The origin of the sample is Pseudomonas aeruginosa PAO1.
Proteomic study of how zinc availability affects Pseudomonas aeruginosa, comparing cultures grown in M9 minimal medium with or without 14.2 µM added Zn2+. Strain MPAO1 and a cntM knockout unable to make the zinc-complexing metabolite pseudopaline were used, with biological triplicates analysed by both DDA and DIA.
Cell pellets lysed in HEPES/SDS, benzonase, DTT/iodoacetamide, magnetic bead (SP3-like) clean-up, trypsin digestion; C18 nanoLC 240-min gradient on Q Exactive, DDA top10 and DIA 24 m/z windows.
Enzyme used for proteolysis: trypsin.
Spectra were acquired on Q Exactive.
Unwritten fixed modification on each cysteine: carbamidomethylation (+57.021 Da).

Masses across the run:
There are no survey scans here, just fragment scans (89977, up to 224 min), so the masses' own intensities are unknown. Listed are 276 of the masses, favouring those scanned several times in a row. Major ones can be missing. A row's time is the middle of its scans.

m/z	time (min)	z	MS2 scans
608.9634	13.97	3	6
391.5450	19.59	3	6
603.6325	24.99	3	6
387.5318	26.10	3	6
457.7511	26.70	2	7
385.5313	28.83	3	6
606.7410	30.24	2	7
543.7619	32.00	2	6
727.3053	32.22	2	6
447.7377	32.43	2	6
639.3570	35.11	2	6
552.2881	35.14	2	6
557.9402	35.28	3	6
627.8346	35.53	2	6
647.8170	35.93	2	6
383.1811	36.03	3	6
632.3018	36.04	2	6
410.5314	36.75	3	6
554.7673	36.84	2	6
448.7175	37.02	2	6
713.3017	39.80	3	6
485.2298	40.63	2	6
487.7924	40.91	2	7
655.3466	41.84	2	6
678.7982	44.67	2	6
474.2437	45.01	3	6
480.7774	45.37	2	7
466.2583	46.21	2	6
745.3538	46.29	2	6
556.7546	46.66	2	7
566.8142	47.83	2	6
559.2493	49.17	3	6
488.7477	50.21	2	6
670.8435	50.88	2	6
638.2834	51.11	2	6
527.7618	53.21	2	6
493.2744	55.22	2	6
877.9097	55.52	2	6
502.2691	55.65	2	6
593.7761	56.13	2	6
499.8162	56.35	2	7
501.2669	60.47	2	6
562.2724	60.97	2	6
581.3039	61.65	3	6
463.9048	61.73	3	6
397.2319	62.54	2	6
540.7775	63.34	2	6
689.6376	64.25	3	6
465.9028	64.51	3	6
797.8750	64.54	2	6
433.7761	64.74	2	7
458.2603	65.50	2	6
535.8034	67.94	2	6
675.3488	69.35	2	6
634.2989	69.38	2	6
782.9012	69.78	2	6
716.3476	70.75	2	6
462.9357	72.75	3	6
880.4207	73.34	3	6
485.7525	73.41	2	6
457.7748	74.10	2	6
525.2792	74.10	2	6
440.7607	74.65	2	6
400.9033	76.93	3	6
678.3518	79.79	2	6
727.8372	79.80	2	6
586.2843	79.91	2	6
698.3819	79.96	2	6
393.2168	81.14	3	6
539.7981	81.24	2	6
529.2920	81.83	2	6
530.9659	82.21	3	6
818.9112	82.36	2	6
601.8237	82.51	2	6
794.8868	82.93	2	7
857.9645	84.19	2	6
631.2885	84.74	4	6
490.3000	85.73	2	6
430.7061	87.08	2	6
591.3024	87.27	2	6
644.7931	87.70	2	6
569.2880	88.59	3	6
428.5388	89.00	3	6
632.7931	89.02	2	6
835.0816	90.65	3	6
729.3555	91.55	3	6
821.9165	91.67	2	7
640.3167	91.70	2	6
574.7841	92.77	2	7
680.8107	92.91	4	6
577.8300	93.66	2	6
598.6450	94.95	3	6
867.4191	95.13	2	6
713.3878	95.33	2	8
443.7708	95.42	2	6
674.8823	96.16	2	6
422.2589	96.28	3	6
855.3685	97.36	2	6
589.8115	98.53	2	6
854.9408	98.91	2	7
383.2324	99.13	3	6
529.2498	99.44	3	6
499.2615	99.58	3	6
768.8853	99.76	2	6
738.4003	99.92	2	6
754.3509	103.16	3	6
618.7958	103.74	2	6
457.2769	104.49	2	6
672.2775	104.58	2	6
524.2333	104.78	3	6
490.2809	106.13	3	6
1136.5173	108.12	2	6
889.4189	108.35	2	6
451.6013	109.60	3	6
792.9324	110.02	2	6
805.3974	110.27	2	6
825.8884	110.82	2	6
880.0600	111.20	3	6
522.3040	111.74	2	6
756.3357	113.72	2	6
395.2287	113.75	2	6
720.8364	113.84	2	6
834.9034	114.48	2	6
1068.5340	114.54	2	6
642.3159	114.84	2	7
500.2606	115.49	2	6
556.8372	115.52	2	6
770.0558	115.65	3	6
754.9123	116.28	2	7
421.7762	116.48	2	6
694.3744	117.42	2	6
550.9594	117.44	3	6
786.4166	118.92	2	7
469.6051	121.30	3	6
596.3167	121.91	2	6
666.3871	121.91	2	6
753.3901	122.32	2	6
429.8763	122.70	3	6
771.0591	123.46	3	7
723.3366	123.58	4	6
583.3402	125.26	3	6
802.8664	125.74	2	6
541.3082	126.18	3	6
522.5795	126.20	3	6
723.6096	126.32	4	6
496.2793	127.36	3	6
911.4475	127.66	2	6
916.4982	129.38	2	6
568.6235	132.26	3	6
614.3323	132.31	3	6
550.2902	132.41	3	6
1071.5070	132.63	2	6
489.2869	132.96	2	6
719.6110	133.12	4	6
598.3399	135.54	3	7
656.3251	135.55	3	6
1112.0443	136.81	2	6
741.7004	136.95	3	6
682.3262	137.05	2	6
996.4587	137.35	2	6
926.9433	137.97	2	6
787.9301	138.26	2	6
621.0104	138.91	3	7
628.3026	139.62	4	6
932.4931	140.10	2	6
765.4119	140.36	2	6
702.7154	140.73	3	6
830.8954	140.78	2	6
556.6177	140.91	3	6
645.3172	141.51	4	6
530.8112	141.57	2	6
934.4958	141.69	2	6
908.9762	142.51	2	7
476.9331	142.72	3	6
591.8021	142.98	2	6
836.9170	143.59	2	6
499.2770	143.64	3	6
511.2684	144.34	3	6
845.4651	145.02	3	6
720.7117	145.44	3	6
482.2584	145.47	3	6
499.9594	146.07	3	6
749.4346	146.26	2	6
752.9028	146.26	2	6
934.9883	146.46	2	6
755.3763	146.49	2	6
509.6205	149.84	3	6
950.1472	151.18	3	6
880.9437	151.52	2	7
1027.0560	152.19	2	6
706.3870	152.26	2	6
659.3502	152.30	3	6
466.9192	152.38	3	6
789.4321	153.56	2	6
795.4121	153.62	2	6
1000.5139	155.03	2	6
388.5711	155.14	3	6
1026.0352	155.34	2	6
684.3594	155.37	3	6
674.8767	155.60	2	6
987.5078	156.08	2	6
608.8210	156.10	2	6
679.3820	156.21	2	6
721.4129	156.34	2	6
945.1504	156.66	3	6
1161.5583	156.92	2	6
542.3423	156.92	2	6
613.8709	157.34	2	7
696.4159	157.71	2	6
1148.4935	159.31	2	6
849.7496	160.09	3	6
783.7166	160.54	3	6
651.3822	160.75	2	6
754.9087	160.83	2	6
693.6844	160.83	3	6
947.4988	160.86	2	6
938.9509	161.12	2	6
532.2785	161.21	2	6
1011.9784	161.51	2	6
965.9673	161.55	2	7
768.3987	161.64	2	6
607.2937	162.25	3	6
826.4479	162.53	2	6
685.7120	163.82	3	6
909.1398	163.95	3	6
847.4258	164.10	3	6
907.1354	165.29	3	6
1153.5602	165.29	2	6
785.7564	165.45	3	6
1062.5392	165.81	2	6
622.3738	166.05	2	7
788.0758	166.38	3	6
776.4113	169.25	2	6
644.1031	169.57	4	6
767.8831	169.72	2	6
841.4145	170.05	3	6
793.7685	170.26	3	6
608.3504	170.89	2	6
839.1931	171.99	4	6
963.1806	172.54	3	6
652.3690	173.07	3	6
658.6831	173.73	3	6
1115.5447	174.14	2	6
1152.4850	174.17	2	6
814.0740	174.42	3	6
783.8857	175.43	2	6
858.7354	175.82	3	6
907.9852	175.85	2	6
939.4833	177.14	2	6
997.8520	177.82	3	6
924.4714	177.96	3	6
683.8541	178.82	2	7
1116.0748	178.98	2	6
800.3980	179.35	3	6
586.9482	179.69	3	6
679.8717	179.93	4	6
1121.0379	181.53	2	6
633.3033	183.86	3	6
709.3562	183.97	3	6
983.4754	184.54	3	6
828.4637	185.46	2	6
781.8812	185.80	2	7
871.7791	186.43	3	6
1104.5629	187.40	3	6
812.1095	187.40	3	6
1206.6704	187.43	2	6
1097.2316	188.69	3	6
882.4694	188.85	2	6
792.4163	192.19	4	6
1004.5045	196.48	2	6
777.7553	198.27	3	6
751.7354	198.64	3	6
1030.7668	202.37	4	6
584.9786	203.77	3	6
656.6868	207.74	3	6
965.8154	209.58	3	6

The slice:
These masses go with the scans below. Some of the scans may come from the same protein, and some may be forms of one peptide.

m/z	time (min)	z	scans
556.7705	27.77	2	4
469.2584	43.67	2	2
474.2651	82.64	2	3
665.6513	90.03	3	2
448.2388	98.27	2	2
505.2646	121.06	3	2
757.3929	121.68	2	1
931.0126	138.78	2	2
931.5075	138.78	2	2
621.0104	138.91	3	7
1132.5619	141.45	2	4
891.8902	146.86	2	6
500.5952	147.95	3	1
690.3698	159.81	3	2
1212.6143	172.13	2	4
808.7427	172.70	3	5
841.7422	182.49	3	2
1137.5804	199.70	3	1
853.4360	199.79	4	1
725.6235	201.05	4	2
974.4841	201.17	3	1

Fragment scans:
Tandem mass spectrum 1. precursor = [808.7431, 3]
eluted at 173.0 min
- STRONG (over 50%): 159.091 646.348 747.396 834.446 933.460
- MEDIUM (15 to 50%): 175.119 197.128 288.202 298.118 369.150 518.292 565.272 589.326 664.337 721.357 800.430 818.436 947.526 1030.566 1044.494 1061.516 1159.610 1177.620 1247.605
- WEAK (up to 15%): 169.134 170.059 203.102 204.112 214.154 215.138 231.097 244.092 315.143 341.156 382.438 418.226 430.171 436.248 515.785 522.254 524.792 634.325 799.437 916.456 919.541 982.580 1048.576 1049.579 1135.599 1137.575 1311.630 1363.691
Potential peptides:
1. SSGHPVVGLITEWQDATGATEIR, secure, 99%
Fragment annotation:
159.09  imm W
169.13  PV-CO internal
175.12  y1
197.13  PV internal
203.10  TE-CO internal
215.14  IT internal
231.10  TE internal
244.09  QD internal
288.20  y2
315.14  WQ internal
341.16  a4
369.15  b4
430.17  WQD internal
515.79  b11-H2O^2
518.29  y4
522.25  y10-H2O^2
524.79  b11^2
565.27  b6
589.33  y5
646.35  y6
664.34  b7
721.36  b8
747.40  y7
800.43  y8-H2O
818.44  y8
834.45  b9
933.46  y9
947.53  b10
1030.57  b11-H2O
1044.49  y10-NH3
1048.58  b11
1061.52  y10
1159.61  b12-H2O
1177.62  b12
1247.61  y11
1363.69  b13

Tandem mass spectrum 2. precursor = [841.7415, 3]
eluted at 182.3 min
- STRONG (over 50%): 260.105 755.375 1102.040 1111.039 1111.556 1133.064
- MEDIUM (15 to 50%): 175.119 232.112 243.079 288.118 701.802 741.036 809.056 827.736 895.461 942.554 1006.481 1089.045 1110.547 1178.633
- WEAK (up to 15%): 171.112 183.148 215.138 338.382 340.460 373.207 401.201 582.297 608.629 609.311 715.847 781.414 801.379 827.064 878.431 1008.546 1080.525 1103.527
Potential peptides: no reliable match

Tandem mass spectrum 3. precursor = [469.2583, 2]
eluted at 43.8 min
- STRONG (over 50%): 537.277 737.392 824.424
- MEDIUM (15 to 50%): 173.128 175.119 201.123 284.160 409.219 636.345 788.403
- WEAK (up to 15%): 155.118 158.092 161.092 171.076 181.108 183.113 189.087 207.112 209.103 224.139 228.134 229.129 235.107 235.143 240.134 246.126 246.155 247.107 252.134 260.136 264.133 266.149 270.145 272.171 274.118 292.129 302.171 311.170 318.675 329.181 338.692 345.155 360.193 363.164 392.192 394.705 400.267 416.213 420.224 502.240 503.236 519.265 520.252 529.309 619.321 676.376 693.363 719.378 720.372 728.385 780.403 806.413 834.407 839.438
Potential peptides:
1. ISTVQYAR, secure, 99%
Fragment annotation:
158.09  y1-NH3
161.09  ST-CO internal
171.08  ST-H2O internal
173.13  a2
175.12  y1
183.11  b2-H2O
189.09  ST internal
201.12  b2
207.11  YA-CO internal
228.13  VQ internal
229.13  y2-NH3
235.11  YA internal
246.16  y2
264.13  QY-CO internal
284.16  b3-H2O
292.13  QY internal
302.17  b3
311.17  TVQ-H2O internal
318.68  y5^2
329.18  TVQ internal
360.19  y6-H2O^2
363.16  QYA internal
392.19  y3-NH3
409.22  y3
416.21  STVQ internal
519.27  y4-H2O
520.25  y4-NH3
537.28  y4
619.32  y5-NH3
636.35  y5
719.38  y6-H2O
720.37  y6-NH3
737.39  y6
806.41  y7-H2O
824.42  y7

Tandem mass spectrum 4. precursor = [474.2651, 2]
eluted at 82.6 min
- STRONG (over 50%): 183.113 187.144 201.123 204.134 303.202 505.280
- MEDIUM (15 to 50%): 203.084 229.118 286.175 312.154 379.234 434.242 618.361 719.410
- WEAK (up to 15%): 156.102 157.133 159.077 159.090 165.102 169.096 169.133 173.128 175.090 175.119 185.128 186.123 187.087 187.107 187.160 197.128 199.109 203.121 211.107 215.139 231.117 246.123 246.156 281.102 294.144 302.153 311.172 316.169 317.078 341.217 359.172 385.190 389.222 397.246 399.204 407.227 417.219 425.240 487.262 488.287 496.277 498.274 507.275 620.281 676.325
Potential peptides:
1. EVTIAMVGK, secure, 99%
Fragment annotation:
157.13  IA-CO internal
175.09  AM-CO internal
185.13  IA internal
186.12  y2-H2O
187.11  y2-NH3
187.14  TI-CO internal
197.13  TI-H2O internal
201.12  a2
203.08  AM internal
203.12  MV-CO internal
204.13  y2
211.11  b2-H2O
215.14  TI internal
229.12  b2
231.12  MV internal
286.18  y3-NH3
302.15  AMV internal
303.20  y3
312.15  b3-H2O
316.17  IAM internal
359.17  AMVG internal
417.22  y4-NH3
425.24  b4-H2O
434.24  y4
496.28  b5-H2O
505.28  y5
618.36  y6
719.41  y7

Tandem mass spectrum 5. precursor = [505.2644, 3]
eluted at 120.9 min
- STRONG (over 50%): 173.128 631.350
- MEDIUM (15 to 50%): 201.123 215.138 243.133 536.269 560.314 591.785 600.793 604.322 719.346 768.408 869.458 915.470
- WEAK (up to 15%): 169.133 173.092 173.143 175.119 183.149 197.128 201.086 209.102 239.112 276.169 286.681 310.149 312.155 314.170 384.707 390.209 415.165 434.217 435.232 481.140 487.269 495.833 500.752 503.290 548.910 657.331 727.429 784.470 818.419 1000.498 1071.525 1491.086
Potential peptides:
1. SLIEAMTHAGIQSR, secure, 99%
Fragment annotation:
173.09  EA-CO internal
173.13  a2
175.12  y1
201.09  EA internal
201.12  b2
209.10  HA internal
215.14  IE-CO internal
239.11  TH internal
243.13  IE internal
310.15  THA internal
314.17  IEA internal
384.71  y7^2
390.21  y3
435.23  y8^2
500.75  y9^2
503.29  y4
536.27  y10^2
560.31  y5
591.79  y11-H2O^2
600.79  y11^2
631.35  y6
657.33  y12^2
768.41  y7
869.46  y8
1000.50  y9
1071.53  y10

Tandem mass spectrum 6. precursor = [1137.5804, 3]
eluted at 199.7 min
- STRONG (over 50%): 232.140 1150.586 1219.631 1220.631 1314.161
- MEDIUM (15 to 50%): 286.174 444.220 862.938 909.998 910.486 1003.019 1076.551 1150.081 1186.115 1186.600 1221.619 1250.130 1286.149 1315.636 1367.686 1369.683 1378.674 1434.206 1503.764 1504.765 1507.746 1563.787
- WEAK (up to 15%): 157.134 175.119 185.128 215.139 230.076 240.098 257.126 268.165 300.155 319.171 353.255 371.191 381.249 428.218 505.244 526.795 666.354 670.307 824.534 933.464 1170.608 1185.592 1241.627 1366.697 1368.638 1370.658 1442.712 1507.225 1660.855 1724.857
Potential peptides:
1. LATLEQQGAEAFFGEPALQLEDILRPEPDGR, probable, 90%
Fragment annotation:
157.13  a2
175.12  y1
185.13  b2
232.14  y2
257.13  QGA internal
268.17  b3-H2O
286.17  b3
371.19  LEQ internal
381.25  b4-H2O
444.22  y4
526.80  y9^2
670.31  y6
910.00  y16^2
1003.02  y18^2
1076.55  y19^2
1150.08  y20^2
1150.59  y10-NH3
1185.59  y21^2
1241.63  b12-H2O
1250.13  y22^2
1314.16  y24^2
1369.68  y25-NH3^2

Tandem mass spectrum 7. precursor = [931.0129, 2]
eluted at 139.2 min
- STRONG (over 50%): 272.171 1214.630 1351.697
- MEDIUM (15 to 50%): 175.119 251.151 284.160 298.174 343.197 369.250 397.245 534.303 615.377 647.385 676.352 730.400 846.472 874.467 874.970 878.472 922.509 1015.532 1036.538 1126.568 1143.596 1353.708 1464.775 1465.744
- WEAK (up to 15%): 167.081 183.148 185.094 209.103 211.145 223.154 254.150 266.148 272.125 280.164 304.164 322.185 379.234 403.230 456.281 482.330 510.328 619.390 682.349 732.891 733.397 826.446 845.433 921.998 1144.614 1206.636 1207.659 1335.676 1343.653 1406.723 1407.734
Potential peptides:
1. IPSVLHAQGLDDIVVER, secure, 99%
Fragment annotation:
175.12  y1
183.15  a2
209.10  HA internal
211.15  b2
223.15  LH-CO internal
251.15  LH internal
266.15  PSV-H2O internal
280.16  b3-H2O
284.16  PSV internal
298.17  b3
304.16  y2
322.19  LHA internal
369.25  a4
379.23  b4-H2O
397.25  b4
403.23  y3
482.33  a5
510.33  b5
534.30  PSVLH internal
615.38  y5
619.39  a6
647.39  b6
676.35  y12^2
730.40  y6
732.89  y13^2
733.40  y13^2+i
845.43  y7
846.47  b8
874.47  y16^2
874.97  y16^2+i
922.00  precursor-H2O^2
922.51  precursor-NH3^2
1015.53  y9
1126.57  y10-NH3
1143.60  y10
1214.63  y11
1351.70  y12
1464.78  y13

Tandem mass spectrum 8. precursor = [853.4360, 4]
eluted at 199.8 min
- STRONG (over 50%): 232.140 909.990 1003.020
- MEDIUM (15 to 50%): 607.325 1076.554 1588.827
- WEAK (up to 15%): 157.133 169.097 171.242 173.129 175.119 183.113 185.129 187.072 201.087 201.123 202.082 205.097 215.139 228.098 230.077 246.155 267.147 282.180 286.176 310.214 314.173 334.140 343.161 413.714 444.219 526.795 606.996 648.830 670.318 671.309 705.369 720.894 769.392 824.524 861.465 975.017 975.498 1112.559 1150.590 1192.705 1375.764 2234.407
The same neutral mass as scan 6, in a different charge state and at about the same time. The peaks in common include scan 6's y1, y2, y4, y6, y9^2, y16^2, y18^2 and y19^2.
Potential peptides:
1. LATLEQQGAEAFFGEPALQLEDILRPEPDGR, secure, 99%
Fragment annotation:
157.13  a2
169.10  PA internal
175.12  y1
185.13  b2
187.07  GE internal
201.09  AE internal
205.10  FG internal
215.14  TL internal
232.14  y2
282.18  PAL internal
286.18  b3
334.14  FGE internal
413.71  y7^2
444.22  y4
526.80  y9^2
607.00  y16^3
648.83  y11^2
670.32  y6
705.37  y12^2
769.39  y13^2
861.47  y15^2
909.99  y16^2
1003.02  y18^2
1076.55  y19^2
1112.56  b11
1150.59  y10-NH3

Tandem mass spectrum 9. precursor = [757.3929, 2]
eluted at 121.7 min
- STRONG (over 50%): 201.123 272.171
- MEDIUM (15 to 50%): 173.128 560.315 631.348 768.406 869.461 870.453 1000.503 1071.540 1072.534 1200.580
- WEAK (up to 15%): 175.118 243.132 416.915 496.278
Same neutral mass as scan 5, at another charge. The peaks in common include scan 5's b2, y1, y5, y6, y7, y8, y9 and y10.
Potential peptides:
1. SLIEAMTHAGIQSR, secure, 99%
Fragment annotation:
173.13  a2
175.12  y1
201.12  b2
243.13  IE internal
496.28  b5-H2O
560.32  y5
631.35  y6
768.41  y7
869.46  y8
1000.50  y9
1071.54  y10
1072.53  y10+i
1200.58  y11

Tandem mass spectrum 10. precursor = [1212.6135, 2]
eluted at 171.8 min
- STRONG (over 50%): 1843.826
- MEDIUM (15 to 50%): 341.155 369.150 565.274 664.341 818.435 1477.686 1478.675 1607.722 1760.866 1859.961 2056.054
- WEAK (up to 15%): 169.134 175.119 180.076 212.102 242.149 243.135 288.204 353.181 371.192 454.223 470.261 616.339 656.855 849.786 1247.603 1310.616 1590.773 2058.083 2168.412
Same neutral mass as scan 1, at another charge. The peaks in common include scan 1's b4, b6, b7, y1, y2, y8 and y11.
Potential peptides:
1. SSGHPVVGLITEWQDATGATEIR, probable, 90%
Fragment annotation:
175.12  y1
243.14  EI internal
288.20  y2
341.16  a4
369.15  b4
565.27  b6
664.34  b7
818.44  y8
1247.60  y11
1477.69  y13
1590.77  y14
1760.87  y16
1859.96  y17
2056.05  y19
Further peaks fit a co-eluting peptide: LAGLEVPSYADTETTFDELQAR [z=2] - b3 242.15, y5 616.34, y11 1310.62, y16 1843.83

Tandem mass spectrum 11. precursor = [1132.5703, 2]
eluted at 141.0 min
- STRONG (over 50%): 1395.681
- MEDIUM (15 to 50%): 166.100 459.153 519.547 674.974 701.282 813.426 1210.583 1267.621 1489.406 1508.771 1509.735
Potential peptides:
1. SQANELLIGAGPDGQPVGQAWR, uncertain, 60%
Fragment annotation:
813.43  y7
1210.58  y11
1267.62  y12
1395.68  y14
1508.77  y15

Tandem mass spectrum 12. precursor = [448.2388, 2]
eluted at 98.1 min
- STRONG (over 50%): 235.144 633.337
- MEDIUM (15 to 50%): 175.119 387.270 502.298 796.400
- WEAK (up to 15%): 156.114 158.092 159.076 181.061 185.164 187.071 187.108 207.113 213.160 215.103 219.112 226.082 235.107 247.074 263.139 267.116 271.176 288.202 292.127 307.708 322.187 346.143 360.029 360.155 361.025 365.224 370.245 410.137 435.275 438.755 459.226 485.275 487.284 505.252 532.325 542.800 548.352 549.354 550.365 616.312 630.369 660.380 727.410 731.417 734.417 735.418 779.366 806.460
Potential peptides:
1. VYMDVLR, secure, 99%
Fragment annotation:
158.09  y1-NH3
175.12  y1
185.16  VL-CO internal
187.11  DV-CO internal
213.16  VL internal
215.10  DV internal
235.14  a2
247.07  MD internal
263.14  b2
271.18  y2-NH3
288.20  y2
346.14  MDV internal
370.25  y3-NH3
387.27  y3
410.14  YMD internal
459.23  MDVL internal
485.28  y4-NH3
502.30  y4
616.31  y5-NH3
633.34  y5
796.40  y6

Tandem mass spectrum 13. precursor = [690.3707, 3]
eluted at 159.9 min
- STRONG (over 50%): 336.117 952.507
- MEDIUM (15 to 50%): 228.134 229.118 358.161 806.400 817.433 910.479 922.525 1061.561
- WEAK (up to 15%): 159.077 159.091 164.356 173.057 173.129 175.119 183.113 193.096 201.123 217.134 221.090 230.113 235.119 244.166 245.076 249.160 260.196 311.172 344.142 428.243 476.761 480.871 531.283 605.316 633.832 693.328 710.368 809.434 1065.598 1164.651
Potential peptides:
1. GDYLGATVQVIPHITDEIK, probable, 90%
Fragment annotation:
173.06  b2
230.11  GAT internal
260.20  y2
336.12  b3
358.16  DEI internal
476.76  y8^2
605.32  y5
952.51  y8
1065.60  y9
1164.65  y10

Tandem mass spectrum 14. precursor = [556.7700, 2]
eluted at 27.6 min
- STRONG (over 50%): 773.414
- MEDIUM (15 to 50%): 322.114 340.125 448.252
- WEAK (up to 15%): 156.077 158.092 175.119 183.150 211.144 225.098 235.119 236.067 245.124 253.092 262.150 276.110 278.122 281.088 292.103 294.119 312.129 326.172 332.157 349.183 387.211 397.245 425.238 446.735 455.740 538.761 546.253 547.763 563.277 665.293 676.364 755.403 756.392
Potential peptides:
1. SDHPIDVSSR, secure, 99%
Fragment annotation:
158.09  y1-NH3
175.12  y1
183.15  PI-CO internal
211.14  PI internal
225.10  DH-CO internal
235.12  HP internal
245.12  y2-NH3
253.09  DH internal
262.15  y2
312.13  a3
322.11  b3-H2O
326.17  PID internal
332.16  y3-NH3
340.13  b3
349.18  y3
387.21  y7^2
425.24  PIDV internal
446.74  y8-H2O^2
448.25  y4
455.74  y8^2
546.25  y5-NH3
547.76  precursor-H2O^2
563.28  y5
665.29  b6
676.36  y6
755.40  y7-H2O
756.39  y7-NH3
773.41  y7

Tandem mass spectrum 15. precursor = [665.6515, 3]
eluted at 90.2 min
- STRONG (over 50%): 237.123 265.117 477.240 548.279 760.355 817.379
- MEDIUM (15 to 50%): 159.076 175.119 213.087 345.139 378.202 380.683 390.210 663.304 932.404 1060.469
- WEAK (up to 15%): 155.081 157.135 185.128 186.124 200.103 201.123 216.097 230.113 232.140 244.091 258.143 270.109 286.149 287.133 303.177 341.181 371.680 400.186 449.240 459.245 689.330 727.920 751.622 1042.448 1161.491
Potential peptides: no peptide assigned

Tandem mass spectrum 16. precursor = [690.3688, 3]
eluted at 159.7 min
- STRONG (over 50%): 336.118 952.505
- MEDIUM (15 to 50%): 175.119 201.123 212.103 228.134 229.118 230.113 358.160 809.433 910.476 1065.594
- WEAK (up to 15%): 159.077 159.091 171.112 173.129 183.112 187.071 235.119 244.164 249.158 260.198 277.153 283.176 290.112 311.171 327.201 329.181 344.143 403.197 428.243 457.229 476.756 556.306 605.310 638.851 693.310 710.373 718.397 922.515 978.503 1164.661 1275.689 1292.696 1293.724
Same precursor as scan 13 and at about the same time. Shared peaks include scan 13's b3, y2, y5, y8, y8^2, y9 and y10.
Potential peptides:
1. GDYLGATVQVIPHITDEIK, probable, 90%
Fragment annotation:
212.10  GAT-H2O internal
230.11  GAT internal
260.20  y2
311.17  TVQ-H2O internal
327.20  VQV internal
329.18  TVQ internal
336.12  b3
358.16  DEI internal
476.76  y8^2
605.31  y5
718.40  y6
952.51  y8
1065.59  y9
1164.66  y10
1275.69  y11-NH3

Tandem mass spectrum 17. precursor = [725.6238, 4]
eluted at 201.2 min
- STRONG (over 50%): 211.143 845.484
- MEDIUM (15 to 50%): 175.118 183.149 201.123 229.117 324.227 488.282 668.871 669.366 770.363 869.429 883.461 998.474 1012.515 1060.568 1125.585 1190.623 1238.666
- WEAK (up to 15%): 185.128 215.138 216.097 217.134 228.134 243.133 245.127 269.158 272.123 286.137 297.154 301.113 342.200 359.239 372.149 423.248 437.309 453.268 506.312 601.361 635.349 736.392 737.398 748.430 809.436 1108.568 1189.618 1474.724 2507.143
Potential peptides:
1. GAGDADVALVEIGGTVGDIESQPFLEAIR, probable, 90%
Fragment annotation:
175.12  y1
216.10  GGT internal
228.13  IGG internal
272.12  VGD internal
286.14  ADV internal
301.11  b4
342.20  LVE internal
359.24  y3
372.15  b5
423.25  y7^2
488.28  y4
601.36  y5
748.43  y6
770.36  b9
845.48  y7
869.43  b10
998.47  b11
1060.57  y9
1189.62  y10
Further peaks fit a co-eluting peptide: LPILEFTELFAR [z=2] - b2 211.14, b3 324.23, b4 437.31, y5 635.35, y6 736.39, y7 883.46, y9 1125.59, y10 1238.67

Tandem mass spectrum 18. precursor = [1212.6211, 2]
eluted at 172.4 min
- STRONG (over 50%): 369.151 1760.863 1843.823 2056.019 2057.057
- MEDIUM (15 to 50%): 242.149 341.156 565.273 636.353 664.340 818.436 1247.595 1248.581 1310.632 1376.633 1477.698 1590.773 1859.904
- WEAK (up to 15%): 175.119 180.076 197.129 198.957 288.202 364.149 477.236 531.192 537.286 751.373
Same precursor as scan 10. Shared peaks include scan 10's b7, y1, y2, y8, y11, y13, y14 and y16.
Potential peptides:
1. SSGHPVVGLITEWQDATGATEIR, probable, 90%
Fragment annotation:
175.12  y1
197.13  PV internal
288.20  y2
341.16  a4
369.15  b4
565.27  b6
664.34  b7
818.44  y8
1247.60  y11
1376.63  y12
1477.70  y13
1590.77  y14
1760.86  y16

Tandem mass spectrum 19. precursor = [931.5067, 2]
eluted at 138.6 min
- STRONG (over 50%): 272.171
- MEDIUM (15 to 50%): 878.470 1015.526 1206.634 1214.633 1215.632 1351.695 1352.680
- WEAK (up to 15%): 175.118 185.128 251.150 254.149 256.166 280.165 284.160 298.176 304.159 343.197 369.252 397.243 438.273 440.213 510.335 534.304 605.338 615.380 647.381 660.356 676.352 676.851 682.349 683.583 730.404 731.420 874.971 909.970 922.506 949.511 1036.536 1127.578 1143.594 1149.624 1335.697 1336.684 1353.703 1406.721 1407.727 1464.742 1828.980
Potential peptides:
1. IPSVLHAQGLDDIVVER selected as M+1, probable, 85%
Fragment annotation:
175.12  y1
280.17  b3-H2O
284.16  PSV internal
298.18  b3
304.16  y2
397.24  b4
510.34  b5
534.30  PSVLH internal
605.34  PSVLHA internal
615.38  y5
647.38  b6
676.35  y12^2
676.85  y12^2+i
730.40  y6
922.51  precursor-NH3^2
1015.53  y9
1143.59  y10
1214.63  y11
1215.63  y11+i
1351.70  y12
Further peaks fit a co-eluting peptide: GTLALAEGLSAPVPTPDPR [z=2] - y2 272.17, b4 343.20, y6 682.35, y8 878.47, y9 949.51, y10 1036.54, y11 1149.62, y14 1406.72

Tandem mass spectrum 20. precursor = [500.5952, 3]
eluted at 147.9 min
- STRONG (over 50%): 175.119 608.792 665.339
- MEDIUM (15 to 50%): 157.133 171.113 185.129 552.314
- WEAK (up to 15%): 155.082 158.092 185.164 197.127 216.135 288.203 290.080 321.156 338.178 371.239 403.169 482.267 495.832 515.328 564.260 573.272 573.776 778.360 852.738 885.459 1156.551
Potential peptides:
1. AVIALEDVDTIYR + a sodium ion in place of a proton (+21.982 Da) (site open), probable, 90%
Fragment annotation:
157.13  IA-CO internal
158.09  y1-NH3
171.11  b2
175.12  y1
185.13  IA internal
321.16  y2-NH3
338.18  y2
552.31  y4
564.26  y9-H2O^2
573.27  y9^2
573.78  y9^2+i
608.79  y10^2
665.34  y11^2

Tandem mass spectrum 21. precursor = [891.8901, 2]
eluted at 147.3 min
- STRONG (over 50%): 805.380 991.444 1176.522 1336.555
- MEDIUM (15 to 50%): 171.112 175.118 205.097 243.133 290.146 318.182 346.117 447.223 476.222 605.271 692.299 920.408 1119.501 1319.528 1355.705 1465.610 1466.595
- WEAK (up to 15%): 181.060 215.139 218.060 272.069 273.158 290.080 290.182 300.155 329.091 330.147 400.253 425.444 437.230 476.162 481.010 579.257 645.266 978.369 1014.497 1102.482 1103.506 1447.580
Potential peptides:
1. FGLECGQADLSEWDR, secure, 99%
Fragment annotation:
171.11  GL internal
175.12  y1
205.10  b2
215.14  LE-CO internal
218.06  CG internal
243.13  LE internal
272.07  EC-H2O internal
290.08  EC internal
290.15  y2
290.18  a3
300.16  GLE internal
318.18  b3
346.12  CGQ internal
447.22  b4
476.22  y3
605.27  y4
692.30  y5
805.38  y6
920.41  y7
991.44  y8
1102.48  y9-NH3
1119.50  y9
1176.52  y10
1319.53  y11-NH3
1336.56  y11
1447.58  y12-H2O
1465.61  y12

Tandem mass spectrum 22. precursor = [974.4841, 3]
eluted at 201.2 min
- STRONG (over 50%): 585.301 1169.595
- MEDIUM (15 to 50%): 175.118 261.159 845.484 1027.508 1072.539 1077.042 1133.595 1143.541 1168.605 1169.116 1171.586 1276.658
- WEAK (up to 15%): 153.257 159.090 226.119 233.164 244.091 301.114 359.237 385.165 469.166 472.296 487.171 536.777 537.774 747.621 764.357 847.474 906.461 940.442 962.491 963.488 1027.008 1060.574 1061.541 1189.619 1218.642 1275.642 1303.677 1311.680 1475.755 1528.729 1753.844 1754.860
Potential peptides:
1. GAGDADVALVEIGGTVGDIESQPFLEAIR and a sodium ion in place of a proton (+21.982 Da), position not fixed by the fragments, uncertain, 40%
Fragment annotation:
175.12  y1
244.09  AGD internal
301.11  b4
359.24  y3
469.17  b6-H2O
487.17  b6
845.48  y7
962.49  y18^2
1027.01  y19^2
1060.57  y9
1168.61  y22^2
1169.12  y22^2+i
1171.59  y10-H2O
1189.62  y10
1275.64  y24^2
1753.84  y16
1754.86  y16+i

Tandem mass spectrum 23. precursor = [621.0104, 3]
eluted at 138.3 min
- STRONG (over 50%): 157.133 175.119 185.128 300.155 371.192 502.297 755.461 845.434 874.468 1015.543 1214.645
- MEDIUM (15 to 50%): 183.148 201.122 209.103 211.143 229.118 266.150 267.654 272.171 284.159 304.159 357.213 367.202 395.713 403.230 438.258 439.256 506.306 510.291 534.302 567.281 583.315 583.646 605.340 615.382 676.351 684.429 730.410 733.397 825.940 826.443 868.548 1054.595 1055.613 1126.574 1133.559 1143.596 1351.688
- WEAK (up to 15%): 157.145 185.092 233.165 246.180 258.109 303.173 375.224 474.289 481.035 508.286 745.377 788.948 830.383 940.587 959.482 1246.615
Same neutral mass as scan 7, in a different charge state. The peaks in common include that scan's y6, y7, y9, y10, y11, y12, y12^2 and y16^2.
Potential peptides:
1. IPSVLHAQGLDDIVVER, secure, 99%
Fragment annotation:
175.12  y1
183.15  a2
185.09  PS internal
201.12  LD-CO internal
209.10  HA internal
211.14  b2
229.12  LD internal
266.15  PSV-H2O internal
284.16  PSV internal
304.16  y2
403.23  y3
502.30  y4
534.30  PSVLH internal
583.32  y16^3
583.65  y16^3+i
605.34  PSVLHA internal
615.38  y5
676.35  y12^2
730.41  y6
825.94  y15^2
826.44  y15^2+i
845.43  y7
874.47  y16^2
1015.54  y9
1126.57  y10-NH3
1143.60  y10
1214.65  y11
1351.69  y12
Further peaks fit a co-eluting peptide: ALDAIAPLVEVK [z=2] - b2 185.13, y2 246.18, b3 300.16, b4 371.19, y3 375.22, y4 474.29, y6 684.43, y7 755.46, y8 868.55

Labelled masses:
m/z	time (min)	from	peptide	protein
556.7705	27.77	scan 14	SDHPIDVSSR	pyrG
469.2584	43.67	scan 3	ISTVQYAR	pyrG
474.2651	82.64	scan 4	EVTIAMVGK	pyrG
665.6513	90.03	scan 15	unlabelled	-
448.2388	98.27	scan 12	VYMDVLR	pyrG
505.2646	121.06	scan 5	SLIEAMTHAGIQSR	pyrG
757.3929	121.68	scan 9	SLIEAMTHAGIQSR	pyrG
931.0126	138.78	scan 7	IPSVLHAQGLDDIVVER	pyrG
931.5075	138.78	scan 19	IPSVLHAQGLDDIVVER selected as M+1	pyrG
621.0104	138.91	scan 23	IPSVLHAQGLDDIVVER	pyrG
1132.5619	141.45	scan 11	SQANELLIGAGPDGQPVGQAWR (uncertain)	AAA+ ATPase domain-containing protein (Q9HW92), if the peptide is right
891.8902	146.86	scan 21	FGLECGQADLSEWDR	pyrG
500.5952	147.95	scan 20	AVIALEDVDTIYR plus a sodium ion in place of a proton (+21.982 Da), site not determined	pyrG
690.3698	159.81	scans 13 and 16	GDYLGATVQVIPHITDEIK	pyrG
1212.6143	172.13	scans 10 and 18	SSGHPVVGLITEWQDATGATEIR	pyrG
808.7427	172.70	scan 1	SSGHPVVGLITEWQDATGATEIR	pyrG
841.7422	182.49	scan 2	unlabelled	-
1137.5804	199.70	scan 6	LATLEQQGAEAFFGEPALQLEDILRPEPDGR	AAA+ ATPase domain-containing protein (Q9HW92)
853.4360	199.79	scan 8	LATLEQQGAEAFFGEPALQLEDILRPEPDGR	AAA+ ATPase domain-containing protein (Q9HW92)
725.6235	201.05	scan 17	GAGDADVALVEIGGTVGDIESQPFLEAIR	pyrG
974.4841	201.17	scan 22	GAGDADVALVEIGGTVGDIESQPFLEAIR plus a sodium ion in place of a proton (+21.982 Da), site not determined (only a guess)	pyrG, if the peptide is right

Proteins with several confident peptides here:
- Scans 1, 3, 4, 5, 7, 9, 10, 12, 13, 14, 16, 17, 18, 19, 20, 21 and 23: 11 peptides of CTP synthase (pyrG, Q9HXZ4). These scans cover residues 94-100, 105-123, 129-157, 211-220, 233-277, 288-296, 306-319, 361-368 and 406-428 of its 542 residues. Scan 22 may belong here too.